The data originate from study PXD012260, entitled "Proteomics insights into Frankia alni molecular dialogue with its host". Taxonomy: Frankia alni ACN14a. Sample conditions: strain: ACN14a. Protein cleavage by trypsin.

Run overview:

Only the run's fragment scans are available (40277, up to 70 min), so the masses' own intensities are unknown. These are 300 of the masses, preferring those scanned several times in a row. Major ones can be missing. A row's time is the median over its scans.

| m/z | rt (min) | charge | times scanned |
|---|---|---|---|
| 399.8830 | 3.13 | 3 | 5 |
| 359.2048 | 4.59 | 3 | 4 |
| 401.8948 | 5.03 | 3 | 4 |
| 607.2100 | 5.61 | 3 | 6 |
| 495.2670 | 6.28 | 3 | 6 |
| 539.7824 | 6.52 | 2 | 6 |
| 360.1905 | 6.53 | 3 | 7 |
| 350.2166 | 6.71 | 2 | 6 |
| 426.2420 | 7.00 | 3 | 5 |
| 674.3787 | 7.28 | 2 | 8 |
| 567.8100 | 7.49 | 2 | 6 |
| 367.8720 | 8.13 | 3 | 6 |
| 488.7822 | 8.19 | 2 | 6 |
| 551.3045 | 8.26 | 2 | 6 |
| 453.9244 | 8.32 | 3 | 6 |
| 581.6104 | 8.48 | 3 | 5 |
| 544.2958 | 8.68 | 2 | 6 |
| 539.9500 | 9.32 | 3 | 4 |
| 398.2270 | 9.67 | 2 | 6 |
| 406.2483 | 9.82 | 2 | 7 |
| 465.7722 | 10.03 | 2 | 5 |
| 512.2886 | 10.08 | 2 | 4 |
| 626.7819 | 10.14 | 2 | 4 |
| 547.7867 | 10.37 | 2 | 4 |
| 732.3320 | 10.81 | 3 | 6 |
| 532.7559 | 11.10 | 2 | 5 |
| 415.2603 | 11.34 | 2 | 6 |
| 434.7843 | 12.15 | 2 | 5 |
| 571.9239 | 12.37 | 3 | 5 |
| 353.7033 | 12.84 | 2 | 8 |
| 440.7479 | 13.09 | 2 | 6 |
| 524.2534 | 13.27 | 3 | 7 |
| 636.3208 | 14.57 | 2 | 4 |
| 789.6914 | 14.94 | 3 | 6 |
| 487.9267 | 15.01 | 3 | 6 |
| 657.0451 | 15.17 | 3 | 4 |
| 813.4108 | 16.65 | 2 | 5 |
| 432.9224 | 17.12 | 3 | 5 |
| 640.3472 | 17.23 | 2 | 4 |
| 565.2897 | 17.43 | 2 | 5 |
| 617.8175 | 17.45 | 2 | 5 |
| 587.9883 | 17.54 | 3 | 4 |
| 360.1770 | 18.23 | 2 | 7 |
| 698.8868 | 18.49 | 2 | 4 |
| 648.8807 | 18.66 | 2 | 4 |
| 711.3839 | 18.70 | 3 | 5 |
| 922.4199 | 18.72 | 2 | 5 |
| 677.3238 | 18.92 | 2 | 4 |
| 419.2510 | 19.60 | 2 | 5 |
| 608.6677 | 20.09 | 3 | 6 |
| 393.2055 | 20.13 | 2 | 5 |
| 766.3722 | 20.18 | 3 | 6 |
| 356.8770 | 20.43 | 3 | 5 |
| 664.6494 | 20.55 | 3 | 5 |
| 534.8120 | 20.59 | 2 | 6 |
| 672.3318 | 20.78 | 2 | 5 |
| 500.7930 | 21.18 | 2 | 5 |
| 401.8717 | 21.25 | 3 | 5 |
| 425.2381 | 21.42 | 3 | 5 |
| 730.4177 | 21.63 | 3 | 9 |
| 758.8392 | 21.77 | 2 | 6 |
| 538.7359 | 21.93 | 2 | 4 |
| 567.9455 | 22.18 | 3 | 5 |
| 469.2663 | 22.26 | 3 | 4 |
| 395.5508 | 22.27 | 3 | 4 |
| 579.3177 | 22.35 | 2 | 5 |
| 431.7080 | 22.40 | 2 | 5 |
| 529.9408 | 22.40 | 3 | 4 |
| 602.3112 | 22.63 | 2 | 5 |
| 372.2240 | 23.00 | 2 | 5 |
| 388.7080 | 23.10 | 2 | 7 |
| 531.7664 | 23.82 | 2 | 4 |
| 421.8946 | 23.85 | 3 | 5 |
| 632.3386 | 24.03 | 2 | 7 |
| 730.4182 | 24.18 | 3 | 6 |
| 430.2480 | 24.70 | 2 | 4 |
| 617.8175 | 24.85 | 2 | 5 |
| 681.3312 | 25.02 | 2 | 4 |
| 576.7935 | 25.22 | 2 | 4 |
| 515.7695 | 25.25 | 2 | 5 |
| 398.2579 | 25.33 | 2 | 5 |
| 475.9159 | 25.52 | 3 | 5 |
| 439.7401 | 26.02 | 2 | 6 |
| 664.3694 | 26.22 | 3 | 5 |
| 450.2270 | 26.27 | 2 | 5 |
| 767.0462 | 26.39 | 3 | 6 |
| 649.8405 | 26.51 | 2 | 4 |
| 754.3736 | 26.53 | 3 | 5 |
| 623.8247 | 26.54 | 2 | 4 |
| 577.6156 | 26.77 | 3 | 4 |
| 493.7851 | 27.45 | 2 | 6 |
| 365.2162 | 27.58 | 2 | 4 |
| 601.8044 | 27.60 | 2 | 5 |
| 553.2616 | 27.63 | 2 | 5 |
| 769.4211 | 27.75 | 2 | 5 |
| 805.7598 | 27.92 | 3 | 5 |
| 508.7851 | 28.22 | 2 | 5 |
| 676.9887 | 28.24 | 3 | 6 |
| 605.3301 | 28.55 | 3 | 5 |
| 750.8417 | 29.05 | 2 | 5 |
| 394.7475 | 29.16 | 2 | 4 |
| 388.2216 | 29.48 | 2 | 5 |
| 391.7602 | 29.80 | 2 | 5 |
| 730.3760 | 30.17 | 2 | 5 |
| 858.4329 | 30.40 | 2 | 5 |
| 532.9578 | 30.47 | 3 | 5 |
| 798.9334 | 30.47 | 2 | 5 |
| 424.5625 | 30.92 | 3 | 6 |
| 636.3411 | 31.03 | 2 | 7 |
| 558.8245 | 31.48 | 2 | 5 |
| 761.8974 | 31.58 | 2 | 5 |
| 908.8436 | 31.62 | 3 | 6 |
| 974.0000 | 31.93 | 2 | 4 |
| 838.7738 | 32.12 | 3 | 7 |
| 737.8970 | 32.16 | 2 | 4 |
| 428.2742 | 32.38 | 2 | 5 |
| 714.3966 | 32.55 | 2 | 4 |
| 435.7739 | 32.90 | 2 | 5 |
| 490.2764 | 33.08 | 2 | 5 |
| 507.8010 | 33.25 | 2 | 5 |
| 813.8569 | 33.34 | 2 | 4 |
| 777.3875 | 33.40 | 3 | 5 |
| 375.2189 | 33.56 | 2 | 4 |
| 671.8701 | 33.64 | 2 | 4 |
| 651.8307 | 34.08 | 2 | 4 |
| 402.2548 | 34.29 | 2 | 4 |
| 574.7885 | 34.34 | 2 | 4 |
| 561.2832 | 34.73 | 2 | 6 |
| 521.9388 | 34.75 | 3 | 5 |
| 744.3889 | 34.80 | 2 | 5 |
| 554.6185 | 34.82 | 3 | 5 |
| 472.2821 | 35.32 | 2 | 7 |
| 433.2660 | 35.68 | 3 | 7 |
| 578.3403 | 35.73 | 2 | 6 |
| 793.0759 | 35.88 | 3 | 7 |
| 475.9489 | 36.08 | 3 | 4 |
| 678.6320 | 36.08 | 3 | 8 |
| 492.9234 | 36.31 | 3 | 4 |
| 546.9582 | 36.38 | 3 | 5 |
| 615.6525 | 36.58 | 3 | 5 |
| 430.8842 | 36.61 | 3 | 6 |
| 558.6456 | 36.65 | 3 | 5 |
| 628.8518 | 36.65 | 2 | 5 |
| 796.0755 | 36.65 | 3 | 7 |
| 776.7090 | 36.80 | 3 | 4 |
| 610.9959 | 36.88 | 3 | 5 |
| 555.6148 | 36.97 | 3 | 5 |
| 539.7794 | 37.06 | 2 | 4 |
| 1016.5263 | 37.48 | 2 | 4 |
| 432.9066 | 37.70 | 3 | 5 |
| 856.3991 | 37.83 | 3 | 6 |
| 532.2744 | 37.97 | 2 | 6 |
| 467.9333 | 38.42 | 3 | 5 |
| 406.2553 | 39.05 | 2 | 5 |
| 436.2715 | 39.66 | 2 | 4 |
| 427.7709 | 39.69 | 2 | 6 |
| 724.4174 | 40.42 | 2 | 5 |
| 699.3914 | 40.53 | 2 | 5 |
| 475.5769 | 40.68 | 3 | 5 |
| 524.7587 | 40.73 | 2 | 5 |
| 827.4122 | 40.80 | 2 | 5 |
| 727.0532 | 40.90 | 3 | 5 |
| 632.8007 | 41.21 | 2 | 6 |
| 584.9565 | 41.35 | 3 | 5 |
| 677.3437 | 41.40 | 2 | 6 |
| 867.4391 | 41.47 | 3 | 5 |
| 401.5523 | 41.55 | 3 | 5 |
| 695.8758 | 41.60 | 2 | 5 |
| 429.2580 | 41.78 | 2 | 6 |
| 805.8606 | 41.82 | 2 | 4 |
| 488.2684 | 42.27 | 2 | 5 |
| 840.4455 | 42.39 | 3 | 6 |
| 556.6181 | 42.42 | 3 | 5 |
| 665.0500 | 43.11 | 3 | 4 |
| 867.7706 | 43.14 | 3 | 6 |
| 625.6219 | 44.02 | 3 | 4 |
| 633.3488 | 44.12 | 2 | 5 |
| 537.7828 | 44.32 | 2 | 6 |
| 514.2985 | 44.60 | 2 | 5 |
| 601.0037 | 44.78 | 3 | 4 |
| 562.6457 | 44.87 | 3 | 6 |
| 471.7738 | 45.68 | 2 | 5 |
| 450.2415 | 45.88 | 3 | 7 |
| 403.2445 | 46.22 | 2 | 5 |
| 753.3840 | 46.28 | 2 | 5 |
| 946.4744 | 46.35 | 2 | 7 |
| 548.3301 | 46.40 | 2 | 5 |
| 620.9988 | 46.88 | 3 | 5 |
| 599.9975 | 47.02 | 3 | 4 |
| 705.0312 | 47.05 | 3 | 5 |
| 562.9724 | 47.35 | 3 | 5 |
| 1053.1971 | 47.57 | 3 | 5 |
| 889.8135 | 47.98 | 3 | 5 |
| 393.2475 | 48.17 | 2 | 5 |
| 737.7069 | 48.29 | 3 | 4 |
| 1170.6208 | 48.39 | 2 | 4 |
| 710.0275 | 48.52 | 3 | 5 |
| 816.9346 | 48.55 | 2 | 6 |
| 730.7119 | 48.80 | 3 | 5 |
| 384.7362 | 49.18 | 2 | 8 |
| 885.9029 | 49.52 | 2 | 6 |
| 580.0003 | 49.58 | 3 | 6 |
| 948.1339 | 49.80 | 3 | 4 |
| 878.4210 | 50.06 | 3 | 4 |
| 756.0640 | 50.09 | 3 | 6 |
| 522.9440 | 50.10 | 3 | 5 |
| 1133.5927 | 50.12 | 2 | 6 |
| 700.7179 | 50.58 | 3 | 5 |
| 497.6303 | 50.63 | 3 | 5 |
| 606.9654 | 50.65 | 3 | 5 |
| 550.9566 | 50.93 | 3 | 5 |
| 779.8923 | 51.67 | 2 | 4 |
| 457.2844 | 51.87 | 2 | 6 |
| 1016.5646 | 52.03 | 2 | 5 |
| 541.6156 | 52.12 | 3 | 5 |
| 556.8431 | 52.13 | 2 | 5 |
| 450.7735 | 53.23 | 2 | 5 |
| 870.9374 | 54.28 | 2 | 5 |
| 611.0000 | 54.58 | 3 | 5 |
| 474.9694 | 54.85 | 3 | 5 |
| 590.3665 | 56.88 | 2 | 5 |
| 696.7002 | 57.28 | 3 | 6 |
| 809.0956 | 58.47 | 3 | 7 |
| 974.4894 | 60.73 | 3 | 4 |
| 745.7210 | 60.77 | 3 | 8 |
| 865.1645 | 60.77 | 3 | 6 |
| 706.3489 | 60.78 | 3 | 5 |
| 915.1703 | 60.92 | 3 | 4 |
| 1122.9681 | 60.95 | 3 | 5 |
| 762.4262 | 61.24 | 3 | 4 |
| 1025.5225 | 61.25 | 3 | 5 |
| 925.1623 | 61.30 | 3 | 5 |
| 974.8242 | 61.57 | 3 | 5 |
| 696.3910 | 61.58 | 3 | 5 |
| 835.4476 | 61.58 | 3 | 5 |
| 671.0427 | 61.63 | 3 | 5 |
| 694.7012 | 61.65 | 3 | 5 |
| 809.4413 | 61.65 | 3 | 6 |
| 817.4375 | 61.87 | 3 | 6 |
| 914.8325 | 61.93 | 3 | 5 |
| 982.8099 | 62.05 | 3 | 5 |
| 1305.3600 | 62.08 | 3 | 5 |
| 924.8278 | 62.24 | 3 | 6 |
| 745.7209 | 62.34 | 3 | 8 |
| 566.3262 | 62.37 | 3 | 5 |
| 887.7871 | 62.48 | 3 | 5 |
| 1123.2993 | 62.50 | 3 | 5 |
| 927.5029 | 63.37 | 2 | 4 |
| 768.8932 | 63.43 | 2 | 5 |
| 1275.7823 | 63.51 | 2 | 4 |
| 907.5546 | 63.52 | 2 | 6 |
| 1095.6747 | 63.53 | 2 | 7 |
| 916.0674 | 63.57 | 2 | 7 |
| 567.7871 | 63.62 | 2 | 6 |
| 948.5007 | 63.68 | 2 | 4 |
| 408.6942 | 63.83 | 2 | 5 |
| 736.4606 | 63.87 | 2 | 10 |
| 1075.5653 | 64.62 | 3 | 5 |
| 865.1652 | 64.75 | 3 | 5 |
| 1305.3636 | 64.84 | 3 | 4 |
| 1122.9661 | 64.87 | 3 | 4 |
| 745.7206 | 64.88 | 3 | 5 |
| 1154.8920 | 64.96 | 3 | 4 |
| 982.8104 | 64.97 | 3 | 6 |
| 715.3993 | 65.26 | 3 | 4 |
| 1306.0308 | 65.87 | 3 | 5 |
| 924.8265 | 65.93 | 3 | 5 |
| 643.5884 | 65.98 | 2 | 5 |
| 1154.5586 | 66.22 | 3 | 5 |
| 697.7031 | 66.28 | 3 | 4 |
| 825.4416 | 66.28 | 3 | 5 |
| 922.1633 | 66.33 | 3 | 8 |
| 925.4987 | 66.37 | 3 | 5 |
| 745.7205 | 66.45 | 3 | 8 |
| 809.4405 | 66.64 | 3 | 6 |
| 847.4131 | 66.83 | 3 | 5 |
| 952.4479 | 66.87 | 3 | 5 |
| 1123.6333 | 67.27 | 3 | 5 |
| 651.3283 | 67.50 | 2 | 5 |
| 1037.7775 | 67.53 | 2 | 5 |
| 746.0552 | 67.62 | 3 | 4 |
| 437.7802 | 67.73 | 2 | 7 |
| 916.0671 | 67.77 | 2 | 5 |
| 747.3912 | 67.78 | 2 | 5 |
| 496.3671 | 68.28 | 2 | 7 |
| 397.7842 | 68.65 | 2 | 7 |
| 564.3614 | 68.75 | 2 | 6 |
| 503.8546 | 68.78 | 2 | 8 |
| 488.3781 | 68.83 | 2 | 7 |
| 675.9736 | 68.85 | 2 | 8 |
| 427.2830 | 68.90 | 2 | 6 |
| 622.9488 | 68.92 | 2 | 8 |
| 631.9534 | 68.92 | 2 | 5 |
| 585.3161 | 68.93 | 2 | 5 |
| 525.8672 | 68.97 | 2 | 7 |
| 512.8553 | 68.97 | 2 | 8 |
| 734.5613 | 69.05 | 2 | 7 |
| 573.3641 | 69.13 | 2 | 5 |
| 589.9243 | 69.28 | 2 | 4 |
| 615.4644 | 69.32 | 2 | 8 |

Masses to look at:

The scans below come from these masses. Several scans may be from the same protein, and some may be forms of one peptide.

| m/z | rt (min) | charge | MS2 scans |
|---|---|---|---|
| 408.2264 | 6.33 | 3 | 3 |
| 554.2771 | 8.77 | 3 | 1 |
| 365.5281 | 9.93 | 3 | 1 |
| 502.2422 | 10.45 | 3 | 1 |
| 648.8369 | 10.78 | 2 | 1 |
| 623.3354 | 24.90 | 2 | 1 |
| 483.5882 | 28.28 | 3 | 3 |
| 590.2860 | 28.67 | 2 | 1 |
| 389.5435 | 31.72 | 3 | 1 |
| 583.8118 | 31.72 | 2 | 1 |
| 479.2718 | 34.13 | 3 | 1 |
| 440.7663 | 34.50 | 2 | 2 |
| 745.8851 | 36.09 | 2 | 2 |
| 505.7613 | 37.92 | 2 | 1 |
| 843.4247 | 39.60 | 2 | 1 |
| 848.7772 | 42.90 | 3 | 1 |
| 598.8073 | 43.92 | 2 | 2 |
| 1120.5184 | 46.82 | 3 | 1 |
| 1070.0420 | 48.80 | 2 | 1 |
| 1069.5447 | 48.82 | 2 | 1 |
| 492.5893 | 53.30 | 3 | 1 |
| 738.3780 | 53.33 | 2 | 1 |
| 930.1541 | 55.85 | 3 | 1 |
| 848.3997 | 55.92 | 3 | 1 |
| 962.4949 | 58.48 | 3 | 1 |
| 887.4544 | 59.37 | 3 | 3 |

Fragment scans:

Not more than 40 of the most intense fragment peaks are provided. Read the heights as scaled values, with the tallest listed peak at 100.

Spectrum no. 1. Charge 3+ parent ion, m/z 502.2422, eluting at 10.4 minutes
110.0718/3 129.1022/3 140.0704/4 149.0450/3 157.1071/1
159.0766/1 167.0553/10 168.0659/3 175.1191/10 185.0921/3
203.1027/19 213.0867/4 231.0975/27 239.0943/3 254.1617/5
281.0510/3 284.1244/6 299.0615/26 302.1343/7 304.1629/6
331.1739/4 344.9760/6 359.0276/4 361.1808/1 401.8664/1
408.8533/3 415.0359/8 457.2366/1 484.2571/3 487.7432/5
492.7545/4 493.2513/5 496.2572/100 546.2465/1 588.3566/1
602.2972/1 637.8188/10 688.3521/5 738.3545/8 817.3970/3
Match: TEAPDPRPAHEER
Chance of being right: 99%
Close rivals: n/a
Annotated peaks:
496.2572  y8^2
231.0975  b2
203.1027  a2
175.1191  y1
637.8188  y11^2
738.3545  y6
302.1343  b3
304.1629  y2
284.1244  b3-H2O
487.7432  y8-NH3^2
254.1617  int(PR)
688.3521  int(PRPAHE)
213.0867  b2-H2O
110.0718  imm. H
602.2972  y10^2
157.1071  y1-H2O
401.8664  y10^3

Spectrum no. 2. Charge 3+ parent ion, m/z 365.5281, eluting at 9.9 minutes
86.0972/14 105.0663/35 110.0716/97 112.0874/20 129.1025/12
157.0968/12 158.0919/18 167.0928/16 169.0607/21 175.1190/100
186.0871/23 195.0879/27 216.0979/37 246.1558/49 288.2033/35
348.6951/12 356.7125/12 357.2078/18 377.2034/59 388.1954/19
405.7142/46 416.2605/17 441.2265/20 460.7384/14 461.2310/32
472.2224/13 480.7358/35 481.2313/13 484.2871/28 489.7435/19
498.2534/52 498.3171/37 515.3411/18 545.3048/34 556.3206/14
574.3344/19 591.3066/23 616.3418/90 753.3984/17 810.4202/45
Match: VGQGHAEQLR
Chance of being right: 99%
Close rivals: n/a
Annotated peaks:
175.1190  y1
110.0716  imm. H
616.3418  y5
377.2034  y6^2
498.2534  y9^2
405.7142  y7^2
810.4202  y7
288.2033  y2
545.3048  y4
195.0879  int(GH)
186.0871  int(GQ)
112.0874  imm. R-NH3
489.7435  y9-NH3^2
158.0919  y1-NH3
753.3984  y6
416.2605  y3
167.0928  int(GH-CO)
86.0972  imm. L/I
157.0968  b2
129.1025  a2

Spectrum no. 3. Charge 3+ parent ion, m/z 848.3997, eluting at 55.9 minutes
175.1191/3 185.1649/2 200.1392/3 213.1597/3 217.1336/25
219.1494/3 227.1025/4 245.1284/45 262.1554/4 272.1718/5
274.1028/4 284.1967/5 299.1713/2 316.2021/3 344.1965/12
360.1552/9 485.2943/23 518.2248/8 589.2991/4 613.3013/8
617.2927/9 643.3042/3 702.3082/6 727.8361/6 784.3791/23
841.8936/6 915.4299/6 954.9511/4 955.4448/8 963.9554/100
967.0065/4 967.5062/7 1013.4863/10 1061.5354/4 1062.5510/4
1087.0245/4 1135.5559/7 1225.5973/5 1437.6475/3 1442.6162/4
Match: SGEPFVPFDIGGDYAEYVDGRPR
Chance of being right: 99%
Close rivals: n/a
Annotated peaks:
963.9554  y17^2
245.1284  int(PF)
217.1336  int(PF-CO)
784.3791  y14^2
485.2943  y4
344.1965  int(PFV)
1013.4863  y18^2
360.1552  int(PFD)
617.2927  b6
955.4448  y17-NH3^2
613.3013  y10^2
518.2248  b5
1135.5559  y20^2
841.8936  y15^2
915.4299  y16^2
727.8361  y13^2
1225.5973  y10
272.1718  y2
274.1028  b3
1087.0245  y19^2
954.9511  y17-H2O^2
227.1025  int(EP)
589.2991  a6
175.1191  y1
1437.6475  y13-NH3

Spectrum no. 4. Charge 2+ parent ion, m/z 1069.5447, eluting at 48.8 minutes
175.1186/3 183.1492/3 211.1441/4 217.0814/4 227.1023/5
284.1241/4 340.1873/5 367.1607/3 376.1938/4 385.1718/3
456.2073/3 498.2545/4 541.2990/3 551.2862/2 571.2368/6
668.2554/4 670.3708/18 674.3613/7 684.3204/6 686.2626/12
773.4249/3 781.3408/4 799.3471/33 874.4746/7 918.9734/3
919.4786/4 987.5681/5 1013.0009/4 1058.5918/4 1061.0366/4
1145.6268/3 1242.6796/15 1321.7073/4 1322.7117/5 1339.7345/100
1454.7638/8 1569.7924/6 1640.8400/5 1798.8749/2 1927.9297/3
Match: LPEGTADDPPSALTVNALSNR
Chance of being right: 99%
Close rivals: n/a
Annotated peaks:
1339.7345  y13
799.3471  b8
670.3708  y13^2
1242.6796  y12
1454.7638  y14
674.3613  y6
874.4746  y8
684.3204  b7
1569.7924  y15
571.2368  int(PEGTAD)
340.1873  b3
1322.7117  y13-NH3
1640.8400  y16
987.5681  y9
227.1023  int(PE)
781.3408  b8-H2O
376.1938  y3
1058.5918  y10
1013.0009  y20^2
498.2545  b5
211.1441  b2
284.1241  int(PEG)
1321.7073  y13-H2O
1061.0366  precursor-NH3^2
183.1492  a2
175.1186  y1
385.1718  int(PEGT)
1145.6268  y11
1927.9297  y19
456.2073  int(PEGTA)
773.4249  y7
1798.8749  y18
551.2862  b6-H2O

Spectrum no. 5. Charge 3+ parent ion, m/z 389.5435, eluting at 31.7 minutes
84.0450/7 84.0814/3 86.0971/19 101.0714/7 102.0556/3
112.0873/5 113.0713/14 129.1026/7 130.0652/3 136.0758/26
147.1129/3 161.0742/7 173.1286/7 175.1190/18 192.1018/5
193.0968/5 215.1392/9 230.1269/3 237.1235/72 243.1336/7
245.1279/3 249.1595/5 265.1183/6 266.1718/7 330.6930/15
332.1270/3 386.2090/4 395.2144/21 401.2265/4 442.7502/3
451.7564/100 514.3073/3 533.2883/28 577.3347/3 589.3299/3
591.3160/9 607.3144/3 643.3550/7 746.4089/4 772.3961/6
Match: TYLEELSRR
Chance of being right: 99%
Close rivals: n/a
Annotated peaks:
451.7564  y7^2
237.1235  a2
533.2883  y8^2
136.0758  imm. Y
395.2144  y6^2
86.0971  imm. L/I
175.1190  y1
330.6930  y5^2
215.1392  int(LE-CO)
243.1336  int(LE)
266.1718  y4^2
84.0450  imm. E-H2O
643.3550  y5-NH3
265.1183  b2
772.3961  y6-NH3
112.0873  imm. R-NH3
386.2090  y6-H2O^2
401.2265  y3-NH3
514.3073  y4-NH3
442.7502  y7-H2O^2
102.0556  imm. E

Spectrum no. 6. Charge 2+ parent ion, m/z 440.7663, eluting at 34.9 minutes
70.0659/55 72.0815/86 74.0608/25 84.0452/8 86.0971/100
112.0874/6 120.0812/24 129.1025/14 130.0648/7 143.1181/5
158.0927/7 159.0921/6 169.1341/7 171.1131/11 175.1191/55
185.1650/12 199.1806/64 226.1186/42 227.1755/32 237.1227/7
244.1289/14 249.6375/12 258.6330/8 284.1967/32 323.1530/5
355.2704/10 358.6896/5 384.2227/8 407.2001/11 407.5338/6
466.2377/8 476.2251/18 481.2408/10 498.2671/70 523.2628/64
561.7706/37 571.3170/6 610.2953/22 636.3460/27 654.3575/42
Match: LLGVPPER
Chance of being right: 99%
Close rivals: n/a
Annotated peaks:
86.0971  imm. L/I
72.0815  imm. V
498.2671  y4
199.1806  a2
175.1191  y1
70.0659  imm. P
654.3575  y6
284.1967  b3
227.1755  b2
636.3460  y6-H2O
249.6375  y4^2
171.1131  int(LG)
481.2408  y4-NH3
84.0452  imm. E-H2O
384.2227  y7^2
158.0927  y1-NH3
112.0874  imm. R-NH3
143.1181  int(LG-CO)

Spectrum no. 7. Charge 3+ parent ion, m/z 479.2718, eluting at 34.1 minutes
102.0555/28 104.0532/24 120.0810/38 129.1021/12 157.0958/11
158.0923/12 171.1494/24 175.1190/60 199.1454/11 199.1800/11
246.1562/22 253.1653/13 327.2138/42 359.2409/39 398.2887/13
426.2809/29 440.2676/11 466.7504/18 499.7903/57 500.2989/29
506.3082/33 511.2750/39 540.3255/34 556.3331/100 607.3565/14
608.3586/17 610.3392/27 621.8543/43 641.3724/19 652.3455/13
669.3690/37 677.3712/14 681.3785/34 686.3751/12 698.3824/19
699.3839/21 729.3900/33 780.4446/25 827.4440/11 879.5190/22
Match: VGETAVVVAVGAAHR
Chance of being right: 99%
Close rivals: n/a
Annotated peaks:
175.1190  y1
511.2750  y5
681.3785  y7
102.0555  imm. E
610.3392  y6
780.4446  y8
879.5190  y9
129.1021  a2
158.0923  y1-NH3
440.2676  y9^2
157.0958  b2

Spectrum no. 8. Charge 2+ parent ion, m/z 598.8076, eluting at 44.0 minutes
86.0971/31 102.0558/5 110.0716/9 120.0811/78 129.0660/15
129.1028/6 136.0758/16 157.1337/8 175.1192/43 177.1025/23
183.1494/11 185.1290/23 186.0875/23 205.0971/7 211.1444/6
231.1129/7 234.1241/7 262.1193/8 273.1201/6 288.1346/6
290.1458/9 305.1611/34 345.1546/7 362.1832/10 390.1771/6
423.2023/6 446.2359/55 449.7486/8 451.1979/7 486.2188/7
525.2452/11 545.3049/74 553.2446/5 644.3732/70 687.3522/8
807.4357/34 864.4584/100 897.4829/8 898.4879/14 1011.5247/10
Match: AGGFGYVVGVDR
Chance of being right: 99%
Close rivals: n/a
Annotated peaks:
864.4584  y8
120.0811  imm. F
545.3049  y5
644.3732  y6
446.2359  y4
175.1192  y1
807.4357  y7
177.1025  int(GF-CO)
186.0875  b3
136.0758  imm. Y
129.0660  b2
525.2452  a6
362.1832  a5
1011.5247  y9
290.1458  y2
262.1193  int(GGF)
205.0971  int(GF)
390.1771  b5
273.1201  y2-NH3
553.2446  b6

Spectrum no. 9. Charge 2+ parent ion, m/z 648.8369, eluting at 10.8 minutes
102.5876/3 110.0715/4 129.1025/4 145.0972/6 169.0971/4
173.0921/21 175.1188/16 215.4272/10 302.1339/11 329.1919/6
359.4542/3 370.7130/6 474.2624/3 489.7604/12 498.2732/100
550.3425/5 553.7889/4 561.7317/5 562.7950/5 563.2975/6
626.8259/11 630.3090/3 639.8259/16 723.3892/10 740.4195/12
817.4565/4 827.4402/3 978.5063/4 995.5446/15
Match: TAEPASPGTRPGR
Chance of being right: 99%
Close rivals: n/a
Annotated peaks:
498.2732  y10^2
173.0921  b2
175.1188  y1
639.8259  precursor-H2O^2
995.5446  y10
740.4195  y7
489.7604  y10-NH3^2
302.1339  b3
723.3892  y7-NH3
145.0972  a2
370.7130  y7^2
563.2975  y11^2 13C
329.1919  y3
562.7950  y11^2
553.7889  y11-H2O^2
978.5063  y10-NH3
169.0971  int(PA)
827.4402  y8

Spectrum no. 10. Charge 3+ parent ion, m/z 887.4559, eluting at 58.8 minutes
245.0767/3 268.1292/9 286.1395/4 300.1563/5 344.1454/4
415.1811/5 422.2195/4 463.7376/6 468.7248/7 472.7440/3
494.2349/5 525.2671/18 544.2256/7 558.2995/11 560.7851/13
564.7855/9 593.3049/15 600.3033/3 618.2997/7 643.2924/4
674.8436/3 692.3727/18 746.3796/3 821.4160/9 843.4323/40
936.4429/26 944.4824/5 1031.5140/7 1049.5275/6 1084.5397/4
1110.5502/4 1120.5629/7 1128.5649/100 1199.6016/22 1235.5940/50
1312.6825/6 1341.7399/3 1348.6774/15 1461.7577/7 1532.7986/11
Match: HGADIVVEDLADLLAPSTPSTPSAAGR
Chance of being right: 99%
Close rivals: n/a
Annotated peaks:
1128.5649  y12
1235.5940  b12
843.4323  y9
936.4429  b9
1199.6016  y13
525.2671  b10^2
692.3727  b7
593.3049  b6
1348.6774  b13
560.7851  b11^2
1532.7986  b15
558.2995  y6
268.1292  int(PST-H2O)
821.4160  b8
564.7855  y12^2
468.7248  b9^2
1031.5140  y11
618.2997  b12^2
1461.7577  b14
1120.5629  b11
1312.6825  y14
1049.5275  b10
463.7376  y10-H2O^2
494.2349  b5
944.4824  y10
415.1811  int(DLAD)
300.1563  int(ADI)
422.2195  y9^2
1110.5502  y12-H2O
286.1395  int(PST)
344.1454  int(VED)
600.3033  y13^2
674.8436  b13^2
746.3796  y8
245.0767  int(ED)
472.7440  y10^2

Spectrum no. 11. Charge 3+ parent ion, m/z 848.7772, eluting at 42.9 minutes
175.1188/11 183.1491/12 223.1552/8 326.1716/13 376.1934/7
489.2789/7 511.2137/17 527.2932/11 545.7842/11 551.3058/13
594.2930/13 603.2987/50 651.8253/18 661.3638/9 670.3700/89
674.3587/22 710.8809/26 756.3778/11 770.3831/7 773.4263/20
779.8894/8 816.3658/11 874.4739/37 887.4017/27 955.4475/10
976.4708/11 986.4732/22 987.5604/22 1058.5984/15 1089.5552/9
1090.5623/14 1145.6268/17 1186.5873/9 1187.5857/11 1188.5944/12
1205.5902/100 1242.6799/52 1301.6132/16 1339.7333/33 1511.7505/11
Relative to scan 4, the neutral mass is about 406.23 Da heavier. Recurring here: scan 4's y7, y8, y9, y10, y11, y12, y13 and y13^2. Shifted by that mass: that scan's b7 to 1090.5623 (b10 here), b8 to 1205.5902 (b11 here).
Match: HIRLPEGTADDPPSALTVNALSNR
Chance of being right: 99%
Close rivals: n/a
Annotated peaks:
1205.5902  b11
670.3700  y13^2
1242.6799  y12
603.2987  b11^2
874.4739  y8
1339.7333  y13
987.5604  y9
674.3587  y6
773.4263  y7
651.8253  b12^2
1145.6268  y11
1058.5984  y10
1090.5623  b10
594.2930  b11-H2O^2
1188.5944  b11-H2O 13C
545.7842  b10^2
175.1188  y1
1187.5857  b11-H2O
661.3638  y13-H2O^2
223.1552  a2
376.1934  y3
489.2789  y4
770.3831  b15-H2O^2

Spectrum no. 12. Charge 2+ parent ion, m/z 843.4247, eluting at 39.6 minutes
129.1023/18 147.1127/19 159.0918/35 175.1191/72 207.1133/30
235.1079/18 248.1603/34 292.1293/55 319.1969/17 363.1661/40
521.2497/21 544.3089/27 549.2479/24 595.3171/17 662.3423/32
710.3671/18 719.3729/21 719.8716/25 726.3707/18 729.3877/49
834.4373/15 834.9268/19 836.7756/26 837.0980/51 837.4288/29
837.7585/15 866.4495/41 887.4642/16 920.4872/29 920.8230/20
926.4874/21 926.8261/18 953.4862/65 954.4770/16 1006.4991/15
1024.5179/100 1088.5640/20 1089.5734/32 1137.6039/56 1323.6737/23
Match: SFGAWLASHGQGPAATK
Chance of being right: 99%
Close rivals: n/a
Annotated peaks:
1024.5179  y11
953.4862  y10
1137.6039  y12
292.1293  b3
729.3877  y8
866.4495  y9
363.1661  b4
159.0918  imm. W
248.1603  y2
207.1133  a2
544.3089  y6
549.2479  b5
1323.6737  y13
521.2497  a5
147.1127  y1
129.1023  y1-H2O
235.1079  b2
726.3707  y15^2
319.1969  y3
1006.4991  y11-H2O

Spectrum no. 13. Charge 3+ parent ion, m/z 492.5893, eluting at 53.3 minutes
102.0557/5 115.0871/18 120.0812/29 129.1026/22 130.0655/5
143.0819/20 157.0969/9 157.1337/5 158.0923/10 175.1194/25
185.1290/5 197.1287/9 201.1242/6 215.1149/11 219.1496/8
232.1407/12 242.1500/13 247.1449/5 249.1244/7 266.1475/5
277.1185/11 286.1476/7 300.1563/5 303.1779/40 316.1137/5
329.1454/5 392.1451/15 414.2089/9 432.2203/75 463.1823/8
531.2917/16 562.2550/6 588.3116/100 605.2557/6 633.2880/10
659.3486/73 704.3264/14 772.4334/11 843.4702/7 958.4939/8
Match: AAVFEDALAGVEAGR
Chance of being right: 99%
Close rivals: n/a
Annotated peaks:
588.3116  y6
432.2203  y4
659.3486  y7
303.1779  y3
120.0812  imm. F
175.1194  y1
129.1026  int(GV-CO)
143.0819  b2
115.0871  a2
531.2917  y5
392.1451  int(FED)
704.3264  b7
242.1500  b3
232.1407  y2
277.1185  int(FE)
215.1149  y2-NH3
772.4334  y8
158.0923  y1-NH3
633.2880  b6
414.2089  y4-H2O
157.0969  int(GV)
219.1496  int(VF-CO)
958.4939  y10
463.1823  int(FEDA)
249.1244  int(FE-CO)
843.4702  y9
266.1475  y5^2
300.1563  int(DAL)
157.1337  int(AL-CO)
185.1290  int(AL)
316.1137  int(EDA)
247.1449  int(VF)
102.0557  imm. E

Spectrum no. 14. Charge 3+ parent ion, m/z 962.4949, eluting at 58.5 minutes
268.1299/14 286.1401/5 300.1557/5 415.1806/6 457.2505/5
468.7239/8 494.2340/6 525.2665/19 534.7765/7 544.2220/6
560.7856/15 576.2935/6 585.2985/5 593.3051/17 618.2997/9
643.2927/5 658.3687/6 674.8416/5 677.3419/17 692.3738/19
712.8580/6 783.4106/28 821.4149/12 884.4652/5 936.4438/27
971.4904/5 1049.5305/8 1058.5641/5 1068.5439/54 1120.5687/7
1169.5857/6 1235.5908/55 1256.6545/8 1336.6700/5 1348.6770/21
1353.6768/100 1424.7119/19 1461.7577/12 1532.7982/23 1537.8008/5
Against scan 10, the neutral mass is about 225.12 Da heavier. Shared peaks include that scan's b11, b11^2, b12, b12^2, b13, b13^2, b14 and b15. Moved by the same mass, divided by the ion's charge: that scan's y6 to 783.4106 (y9 here), y8 to 971.4904 (y11 here), y9 to 1068.5439 (y12 here), y9^2 to 534.7765 (y12^2 here), y10 to 1169.5857 (y13 here).
Match: HGADIVVEDLADLLAPSTPSTPSAAGRGPA
Chance of being right: 99%
Close rivals: n/a
Annotated peaks:
1353.6768  y15
1235.5908  b12
1068.5439  y12
783.4106  y9
936.4438  b9
1532.7982  b15
1348.6770  b13
1424.7119  y16
692.3738  b7
525.2665  b10^2
593.3051  b6
677.3419  y15^2
560.7856  b11^2
268.1299  int(PST-H2O)
821.4149  b8
1461.7577  b14
618.2997  b12^2
1049.5305  b10
468.7239  b9^2
1120.5687  b11
534.7765  y12^2
1169.5857  y13
494.2340  b5
712.8580  y16^2
415.1806  int(DLAD)
576.2935  y13-H2O^2
884.4652  y10
286.1401  int(PST)
300.1557  int(ADI)
674.8416  b13^2
1537.8008  y17
585.2985  y13^2
971.4904  y11
457.2505  y5

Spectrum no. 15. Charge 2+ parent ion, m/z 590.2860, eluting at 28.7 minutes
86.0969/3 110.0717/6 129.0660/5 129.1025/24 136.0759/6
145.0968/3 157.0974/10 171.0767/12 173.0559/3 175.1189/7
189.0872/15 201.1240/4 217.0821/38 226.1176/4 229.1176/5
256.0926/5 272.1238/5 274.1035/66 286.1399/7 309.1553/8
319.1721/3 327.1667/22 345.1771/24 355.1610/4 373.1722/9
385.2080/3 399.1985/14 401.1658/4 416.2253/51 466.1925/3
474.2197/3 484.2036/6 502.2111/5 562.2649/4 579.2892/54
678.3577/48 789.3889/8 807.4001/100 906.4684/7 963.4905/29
Match: TDGVEVYPGSR
Chance of being right: 99%
Close rivals: n/a
Annotated peaks:
807.4001  y7
274.1035  b3
579.2892  y5
416.2253  y4
678.3577  y6
217.0821  b2
963.4905  y9
345.1771  a4
129.1025  int(GV-CO)
189.0872  a2
399.1985  y4-NH3
157.0974  int(GV)
373.1722  b4
789.3889  y7-H2O
175.1189  y1
906.4684  y8
286.1399  int(GVE)
484.2036  b5-H2O
136.0759  imm. Y
256.0926  b3-H2O
229.1176  int(VE)
272.1238  int(DGV)
502.2111  b5
562.2649  y5-NH3
355.1610  b4-H2O
401.1658  int(DGVE)
201.1240  int(VE-CO)
474.2197  a5
173.0559  int(DG)
319.1721  y3
385.2080  int(GVEV)

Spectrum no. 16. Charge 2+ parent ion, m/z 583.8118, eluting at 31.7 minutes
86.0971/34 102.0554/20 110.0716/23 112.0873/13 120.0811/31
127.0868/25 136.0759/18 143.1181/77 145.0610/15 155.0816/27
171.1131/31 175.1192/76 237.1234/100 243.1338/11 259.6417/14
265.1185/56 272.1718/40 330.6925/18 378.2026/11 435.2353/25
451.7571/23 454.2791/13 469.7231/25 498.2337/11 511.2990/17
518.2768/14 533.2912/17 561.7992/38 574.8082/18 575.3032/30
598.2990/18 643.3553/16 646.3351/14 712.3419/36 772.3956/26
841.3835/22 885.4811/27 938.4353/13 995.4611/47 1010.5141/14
The same neutral mass as scan 5, at another charge and at about the same time. The peaks in common include that scan's b2, y1, y5^2, y7^2 and y8^2.
Match: TYLEELSRR
Chance of being right: 99%
Close rivals: n/a
Annotated peaks:
237.1234  a2
175.1192  y1
265.1185  b2
86.0971  imm. L/I
575.3032  precursor-NH3^2
885.4811  y7-NH3
772.3956  y6-NH3
451.7571  y7^2
102.0554  imm. E
574.8082  precursor-H2O^2
330.6925  y5^2
136.0759  imm. Y
533.2912  y8^2
643.3553  y5-NH3
112.0873  imm. R-NH3
378.2026  b3
243.1338  int(LE)

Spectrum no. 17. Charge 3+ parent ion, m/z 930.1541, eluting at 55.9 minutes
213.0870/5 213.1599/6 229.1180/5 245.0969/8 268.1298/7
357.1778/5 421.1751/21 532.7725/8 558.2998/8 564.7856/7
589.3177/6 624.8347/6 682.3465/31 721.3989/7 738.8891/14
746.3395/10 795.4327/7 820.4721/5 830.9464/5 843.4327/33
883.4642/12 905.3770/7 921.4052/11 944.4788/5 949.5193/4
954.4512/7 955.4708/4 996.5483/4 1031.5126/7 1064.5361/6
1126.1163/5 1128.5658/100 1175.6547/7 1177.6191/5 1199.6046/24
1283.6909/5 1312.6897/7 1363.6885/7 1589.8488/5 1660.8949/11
Relative to scan 10, this peptide measures about 128.09 Da heavier. Shared peaks include that scan's y6, y9, y10, y11, y12, y12^2, y13 and y14. Moved by the same mass, divided by the ion's charge: that scan's b6 to 721.3989 (b7 here), b7 to 820.4721 (b8 here), b8 to 949.5193 (b9 here), b9 to 1064.5361 (b10 here), b9^2 to 532.7725 (b10^2 here).
Match: KHGADIVVEDLADLLAPSTPSTPSAAGR
Chance of being right: 99%
Close rivals: n/a
Annotated peaks:
1128.5658  y12
843.4327  y9
682.3465  b13^2
1199.6046  y13
738.8891  b14^2
1660.8949  b16
558.2998  y6
532.7725  b10^2
564.7856  y12^2
1312.6897  y14
721.3989  b7
795.4327  b15^2
1031.5126  y11
1363.6885  b13
624.8347  b12^2
1064.5361  b10
213.1599  int(IV)
589.3177  b11^2
820.4721  b8
830.9464  b16^2
1177.6191  b11
357.1778  int(GADI)
229.1180  int(DI)
944.4788  y10
1589.8488  b15
949.5193  b9

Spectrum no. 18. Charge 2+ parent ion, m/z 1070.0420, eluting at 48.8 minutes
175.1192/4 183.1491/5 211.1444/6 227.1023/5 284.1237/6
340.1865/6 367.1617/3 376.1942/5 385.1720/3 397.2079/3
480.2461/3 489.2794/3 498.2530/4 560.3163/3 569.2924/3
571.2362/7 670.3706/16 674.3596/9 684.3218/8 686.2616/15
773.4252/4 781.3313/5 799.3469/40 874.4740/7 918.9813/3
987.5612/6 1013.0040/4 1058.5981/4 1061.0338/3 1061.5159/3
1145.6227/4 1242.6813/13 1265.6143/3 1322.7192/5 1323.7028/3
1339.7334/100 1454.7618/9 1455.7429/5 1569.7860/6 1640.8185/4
Match: LPEGTADDPPSALTVNALSNR isolated at M+1
Chance of being right: 99%
Close rivals: n/a
Annotated peaks:
1339.7334  y13
799.3469  b8
670.3706  y13^2
1242.6813  y12
674.3596  y6
1454.7618  y14
684.3218  b7
874.4740  y8
571.2362  int(PEGTAD)
284.1237  int(PEG)
987.5612  y9
1569.7860  y15
340.1865  b3
211.1444  b2
376.1942  y3
1322.7192  y13-NH3
183.1491  a2
227.1023  int(PE)
781.3313  b8-H2O
773.4252  y7
1640.8185  y16
1058.5981  y10
175.1192  y1
1013.0040  y20^2
1145.6227  y11
498.2530  b5
1061.0338  precursor-NH3^2
560.3163  y5
480.2461  b5-H2O
397.2079  b4
385.1720  int(PEGT)
489.2794  y4
569.2924  b6

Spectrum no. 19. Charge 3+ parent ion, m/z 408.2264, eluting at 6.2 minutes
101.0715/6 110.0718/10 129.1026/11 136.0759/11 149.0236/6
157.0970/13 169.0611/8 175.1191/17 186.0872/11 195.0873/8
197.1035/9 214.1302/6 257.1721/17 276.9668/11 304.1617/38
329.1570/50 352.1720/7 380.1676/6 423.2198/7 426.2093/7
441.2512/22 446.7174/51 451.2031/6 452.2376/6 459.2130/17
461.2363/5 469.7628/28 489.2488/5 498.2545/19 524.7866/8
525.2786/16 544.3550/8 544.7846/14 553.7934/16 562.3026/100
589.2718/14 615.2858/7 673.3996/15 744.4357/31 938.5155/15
Relative to scan 2, this peptide measures about 128.09 Da heavier. Recurring here: that scan's b2. Shifted by that mass, divided by the ion's charge: that scan's y3 to 544.3550 (y4 here), y4 to 673.3996 (y5 here), y5 to 744.4357 (y6 here), y6^2 to 441.2512 (y7^2 here), y7 to 938.5155 (y8 here).
Match: VGQGHAEQLRK
Chance of being right: 99%
Close rivals: n/a
Annotated peaks:
562.3026  y10^2
744.4357  y6
469.7628  y8^2
441.2512  y7^2
553.7934  y10-NH3^2
525.2786  y9-NH3^2
673.3996  y5
938.5155  y8
157.0970  b2
129.1026  a2
186.0872  int(GQ)
110.0718  imm. H
195.0873  int(GH)
544.3550  y4
524.7866  y9-H2O^2
101.0715  imm. Q
380.1676  int(GQGH)

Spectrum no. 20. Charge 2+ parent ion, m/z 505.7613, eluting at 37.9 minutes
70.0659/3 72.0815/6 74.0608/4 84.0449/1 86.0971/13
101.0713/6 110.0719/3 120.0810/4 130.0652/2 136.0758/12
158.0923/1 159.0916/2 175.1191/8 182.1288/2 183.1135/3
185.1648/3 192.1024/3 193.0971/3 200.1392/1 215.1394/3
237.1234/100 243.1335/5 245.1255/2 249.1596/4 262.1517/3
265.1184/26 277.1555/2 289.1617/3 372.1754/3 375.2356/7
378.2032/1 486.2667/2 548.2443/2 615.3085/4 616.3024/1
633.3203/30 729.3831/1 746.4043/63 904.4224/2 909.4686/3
Relative to scan 16, this peptide measures about 156.10 Da lighter. Shared peaks include that scan's b2, b3 and y1.
Match: TYLEELSR
Chance of being right: 99%
Close rivals: n/a
Annotated peaks:
237.1234  a2
746.4043  y6
633.3203  y5
265.1184  b2
86.0971  imm. L/I
136.0758  imm. Y
175.1191  y1
375.2356  y3
243.1335  int(LE)
74.0608  a1
249.1596  int(YL-CO)
615.3085  y5-H2O
215.1394  int(LE-CO)
909.4686  y7
262.1517  y2
372.1754  int(LEE)
245.1255  y2-NH3
486.2667  y4-H2O
277.1555  int(YL)
84.0449  imm. E-H2O
729.3831  y6-NH3
158.0923  y1-NH3
378.2032  b3

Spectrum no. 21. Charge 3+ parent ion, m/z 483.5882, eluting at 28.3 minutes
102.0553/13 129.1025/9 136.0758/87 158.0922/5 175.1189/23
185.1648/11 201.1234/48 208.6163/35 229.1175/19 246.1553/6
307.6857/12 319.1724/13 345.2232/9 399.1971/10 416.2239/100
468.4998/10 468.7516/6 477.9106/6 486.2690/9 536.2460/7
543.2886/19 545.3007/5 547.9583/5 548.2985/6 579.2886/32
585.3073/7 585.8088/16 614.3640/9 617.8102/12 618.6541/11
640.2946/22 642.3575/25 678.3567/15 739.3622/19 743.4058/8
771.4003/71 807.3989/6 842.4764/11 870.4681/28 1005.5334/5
Compared with scan 15, the neutral mass is about 269.19 Da heavier. Shared peaks include that scan's y1, y3, y4, y5, y6 and y7. Moved by the same mass: scan 15's b2 to 486.2690 (b4 here), b3 to 543.2886 (b5 here), b4 to 642.3575 (b6 here), b5 to 771.4003 (b7 here).
Match: IRTDGVEVYPGSR
Chance of being right: 99%
Close rivals: n/a
Annotated peaks:
416.2239  y4
136.0758  imm. Y
771.4003  b7
201.1234  int(VE-CO)
208.6163  y4^2
579.2886  y5
870.4681  b8
642.3575  b6
175.1189  y1
543.2886  b5
229.1175  int(VE)
678.3567  y6
102.0553  imm. E
319.1724  y3
842.4764  a8
399.1971  y4-NH3
486.2690  b4
614.3640  a6
743.4058  a7
585.3073  b11-H2O^2
807.3989  y7
477.9106  precursor-NH3^3
158.0922  y1-NH3

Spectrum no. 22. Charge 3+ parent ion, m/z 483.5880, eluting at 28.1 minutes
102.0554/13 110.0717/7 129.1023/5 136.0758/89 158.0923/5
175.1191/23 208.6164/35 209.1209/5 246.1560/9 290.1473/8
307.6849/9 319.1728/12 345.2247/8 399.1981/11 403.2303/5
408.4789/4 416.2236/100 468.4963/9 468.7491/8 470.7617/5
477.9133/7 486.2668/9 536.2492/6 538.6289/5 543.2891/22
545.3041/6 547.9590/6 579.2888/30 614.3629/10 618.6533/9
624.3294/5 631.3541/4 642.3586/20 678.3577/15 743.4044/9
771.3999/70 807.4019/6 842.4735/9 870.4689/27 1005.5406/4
The same precursor as scan 21 and at about the same time. The peaks in common include scan 21's b8, y1, y3, y4, y4^2, y5, y6 and y7.
Match: IRTDGVEVYPGSR
Chance of being right: 99%
Close rivals: n/a
Annotated peaks:
416.2236  y4
136.0758  imm. Y
771.3999  b7
208.6164  y4^2
579.2888  y5
870.4689  b8
175.1191  y1
543.2891  b5
642.3586  b6
678.3577  y6
102.0554  imm. E
319.1728  y3
399.1981  y4-NH3
614.3629  a6
842.4735  a8
743.4044  a7
486.2668  b4
290.1473  y5^2
477.9133  precursor-NH3^3
807.4019  y7
158.0923  y1-NH3

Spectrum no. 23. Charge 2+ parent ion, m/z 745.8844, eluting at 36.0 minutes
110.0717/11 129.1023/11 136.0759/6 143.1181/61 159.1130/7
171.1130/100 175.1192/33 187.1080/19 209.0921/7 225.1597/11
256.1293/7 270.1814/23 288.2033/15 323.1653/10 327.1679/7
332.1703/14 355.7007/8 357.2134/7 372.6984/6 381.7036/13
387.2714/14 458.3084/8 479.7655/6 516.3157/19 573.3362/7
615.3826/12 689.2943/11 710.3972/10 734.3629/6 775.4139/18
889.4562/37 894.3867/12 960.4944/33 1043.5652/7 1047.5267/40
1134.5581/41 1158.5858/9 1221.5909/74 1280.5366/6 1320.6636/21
Match: AVVSSSANC(cam)VEVLR
Chance of being right: 99%
Close rivals: n/a
Annotated peaks:
171.1130  b2
1221.5909  y11
143.1181  a2
1134.5581  y10
1047.5267  y9
889.4562  y7
175.1192  y1
960.4944  y8
270.1814  b3
1320.6636  y12
187.1080  int(VS)
516.3157  y4
775.4139  y6
288.2033  y2
387.2714  y3
615.3826  y5
357.2134  b4
159.1130  int(VS-CO)

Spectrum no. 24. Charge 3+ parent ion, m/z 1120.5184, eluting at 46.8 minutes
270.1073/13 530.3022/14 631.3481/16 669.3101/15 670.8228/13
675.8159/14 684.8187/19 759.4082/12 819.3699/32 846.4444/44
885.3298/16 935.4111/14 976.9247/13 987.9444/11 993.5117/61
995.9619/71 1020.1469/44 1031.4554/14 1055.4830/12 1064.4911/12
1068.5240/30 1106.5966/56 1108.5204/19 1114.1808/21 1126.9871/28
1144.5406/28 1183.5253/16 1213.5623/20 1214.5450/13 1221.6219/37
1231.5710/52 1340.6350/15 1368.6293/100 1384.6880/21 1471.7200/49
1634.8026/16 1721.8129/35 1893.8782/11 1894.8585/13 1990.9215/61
Match: unidentified

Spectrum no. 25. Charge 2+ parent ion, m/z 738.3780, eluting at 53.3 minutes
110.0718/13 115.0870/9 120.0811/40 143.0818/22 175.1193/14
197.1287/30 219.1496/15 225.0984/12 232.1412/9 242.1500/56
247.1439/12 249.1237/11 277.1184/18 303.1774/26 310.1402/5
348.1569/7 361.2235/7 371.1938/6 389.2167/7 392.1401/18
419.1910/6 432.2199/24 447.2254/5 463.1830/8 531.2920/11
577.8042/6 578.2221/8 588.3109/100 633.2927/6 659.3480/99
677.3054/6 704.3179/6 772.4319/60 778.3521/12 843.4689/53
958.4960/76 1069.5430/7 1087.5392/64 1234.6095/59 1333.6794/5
The same neutral mass as scan 13, in a different charge state and at about the same time. The peaks in common include that scan's y3, y4, y5, y6, y7, y8, y9 and y10.
Match: AAVFEDALAGVEAGR
Chance of being right: 99%
Close rivals: n/a
Annotated peaks:
588.3109  y6
659.3480  y7
958.4960  y10
1087.5392  y11
772.4319  y8
1234.6095  y12
242.1500  b3
843.4689  y9
120.0811  imm. F
303.1774  y3
432.2199  y4
143.0818  b2
277.1184  int(FE)
219.1496  int(VF-CO)
175.1193  y1
247.1439  int(VF)
249.1237  int(FE-CO)
531.2920  y5
115.0870  a2
232.1412  y2
463.1830  int(FEDA)
389.2167  b4
361.2235  a4
633.2927  b6
371.1938  int(DALA)
447.2254  int(AVFE)
1333.6794  y13

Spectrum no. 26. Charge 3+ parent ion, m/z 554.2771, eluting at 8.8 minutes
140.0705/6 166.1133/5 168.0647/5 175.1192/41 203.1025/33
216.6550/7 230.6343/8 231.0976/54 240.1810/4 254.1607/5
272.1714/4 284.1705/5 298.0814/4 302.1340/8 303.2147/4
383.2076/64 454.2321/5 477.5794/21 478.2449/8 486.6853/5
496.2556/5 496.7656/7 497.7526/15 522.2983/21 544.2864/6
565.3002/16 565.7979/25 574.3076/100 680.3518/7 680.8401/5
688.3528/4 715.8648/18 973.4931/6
Against scan 1, the neutral mass is about 156.10 Da heavier. Recurring here: scan 1's b2, b3 and y1. Moved by the same mass, divided by the ion's charge: that scan's y8^2 to 574.3076 (y9^2 here), y10^2 to 680.3518 (y11^2 here), y11^2 to 715.8648 (y12^2 here).
Match: TEAPDPRPAHEERR
Chance of being right: 90%
Close rivals: n/a
Annotated peaks:
574.3076  y9^2
231.0976  b2
175.1192  y1
203.1025  a2
565.7979  y9-NH3^2
477.5794  y12^3
715.8648  y12^2
565.3002  y9-H2O^2
302.1340  b3
230.6343  y3^2
680.3518  y11^2
254.1607  int(PR)
166.1133  y2^2
688.3528  int(PRPAHE)

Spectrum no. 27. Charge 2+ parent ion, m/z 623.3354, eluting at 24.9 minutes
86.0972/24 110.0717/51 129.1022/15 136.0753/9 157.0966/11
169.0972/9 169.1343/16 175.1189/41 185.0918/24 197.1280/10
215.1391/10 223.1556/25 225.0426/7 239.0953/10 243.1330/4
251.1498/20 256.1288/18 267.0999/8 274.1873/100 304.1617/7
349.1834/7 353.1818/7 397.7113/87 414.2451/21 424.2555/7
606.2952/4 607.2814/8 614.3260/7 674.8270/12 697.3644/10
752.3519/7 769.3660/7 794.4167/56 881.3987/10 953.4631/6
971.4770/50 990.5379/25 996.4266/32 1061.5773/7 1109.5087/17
Match: SPAPVPPADAPAR
Chance of being right: 99%
Close rivals: n/a
Annotated peaks:
397.7113  y8^2
794.4167  y8
175.1189  y1
990.5379  y10
185.0918  b2
414.2451  y4
256.1288  b3
157.0966  a2
697.3644  y7
353.1818  b4
349.1834  y7^2
1061.5773  y11
614.3260  precursor-H2O^2
Probable co-eluting peptide: HLDEAFTEER (2+), giving b2 251.1498, y2 304.1617, y6 752.3519, y7 881.3987, y8 996.4266, y9 1109.5087

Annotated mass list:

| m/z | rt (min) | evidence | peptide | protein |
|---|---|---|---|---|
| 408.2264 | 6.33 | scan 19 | VGQGHAEQLRK | pgcM |
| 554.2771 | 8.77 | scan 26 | TEAPDPRPAHEERR | Transcriptional regulator (TetR-family) (Q0RCZ5) |
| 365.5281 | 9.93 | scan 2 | VGQGHAEQLR | pgcM |
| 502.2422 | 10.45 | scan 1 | TEAPDPRPAHEER | Transcriptional regulator (TetR-family) (Q0RCZ5) |
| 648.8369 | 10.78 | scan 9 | TAEPASPGTRPGR | Transcriptional regulator (TetR-family) (Q0RCZ5) |
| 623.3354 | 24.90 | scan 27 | SPAPVPPADAPAR | moaE |
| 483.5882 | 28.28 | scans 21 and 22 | IRTDGVEVYPGSR | pgcM |
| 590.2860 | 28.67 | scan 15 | TDGVEVYPGSR | pgcM |
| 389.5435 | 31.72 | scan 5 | TYLEELSRR | pgcM |
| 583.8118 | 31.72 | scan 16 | TYLEELSRR | pgcM |
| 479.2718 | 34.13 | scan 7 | VGETAVVVAVGAAHR | moaE |
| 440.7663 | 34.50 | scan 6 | LLGVPPER | pgcM |
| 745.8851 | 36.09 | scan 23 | AVVSSSANC(cam)VEVLR | pgcM |
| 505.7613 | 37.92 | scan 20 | TYLEELSR | pgcM |
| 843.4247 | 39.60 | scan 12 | SFGAWLASHGQGPAATK | Squalene/phytoene dehydrogenase (Q0RQT5) |
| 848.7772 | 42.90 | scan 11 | HIRLPEGTADDPPSALTVNALSNR | pgcM |
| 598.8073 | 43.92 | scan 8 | AGGFGYVVGVDR | pgcM |
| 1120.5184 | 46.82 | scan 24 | unlabelled | - |
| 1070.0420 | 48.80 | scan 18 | LPEGTADDPPSALTVNALSNR isolated at M+1 | pgcM |
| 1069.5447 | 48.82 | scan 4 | LPEGTADDPPSALTVNALSNR | pgcM |
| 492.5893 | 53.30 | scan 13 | AAVFEDALAGVEAGR | pgcM |
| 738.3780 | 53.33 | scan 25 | AAVFEDALAGVEAGR | pgcM |
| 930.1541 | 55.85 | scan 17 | KHGADIVVEDLADLLAPSTPSTPSAAGR | pgcM |
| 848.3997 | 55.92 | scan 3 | SGEPFVPFDIGGDYAEYVDGRPR | pgcM |
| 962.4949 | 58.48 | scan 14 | HGADIVVEDLADLLAPSTPSTPSAAGRGPA | pgcM |
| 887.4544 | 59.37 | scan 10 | HGADIVVEDLADLLAPSTPSTPSAAGR | pgcM |

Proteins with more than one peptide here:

- Scans 1, 9 and 26: 3 peptides of Transcriptional regulator (TetR-family) (FRAAL6055, Q0RCZ5). These scans cover residues 2-14 and 209-222 of its 225 residues.
- Scans 2, 3, 4, 5, 6, 8, 10, 11, 13, 14, 15, 16, 17, 18, 19, 20, 21, 22, 23 and 25: 16 peptides of Beta-phosphoglucomutase (pgcM, Q0RBC9). These scans cover residues 45-67, 79-102, 111-132, 137-150 and 187-262 of its 262 residues.
- Scans 7 and 27: 2 peptides of Molybdopterin synthase catalytic subunit 1 (moaE, Q0RD19). These scans cover residues 8-20 and 144-158 of its 195 residues.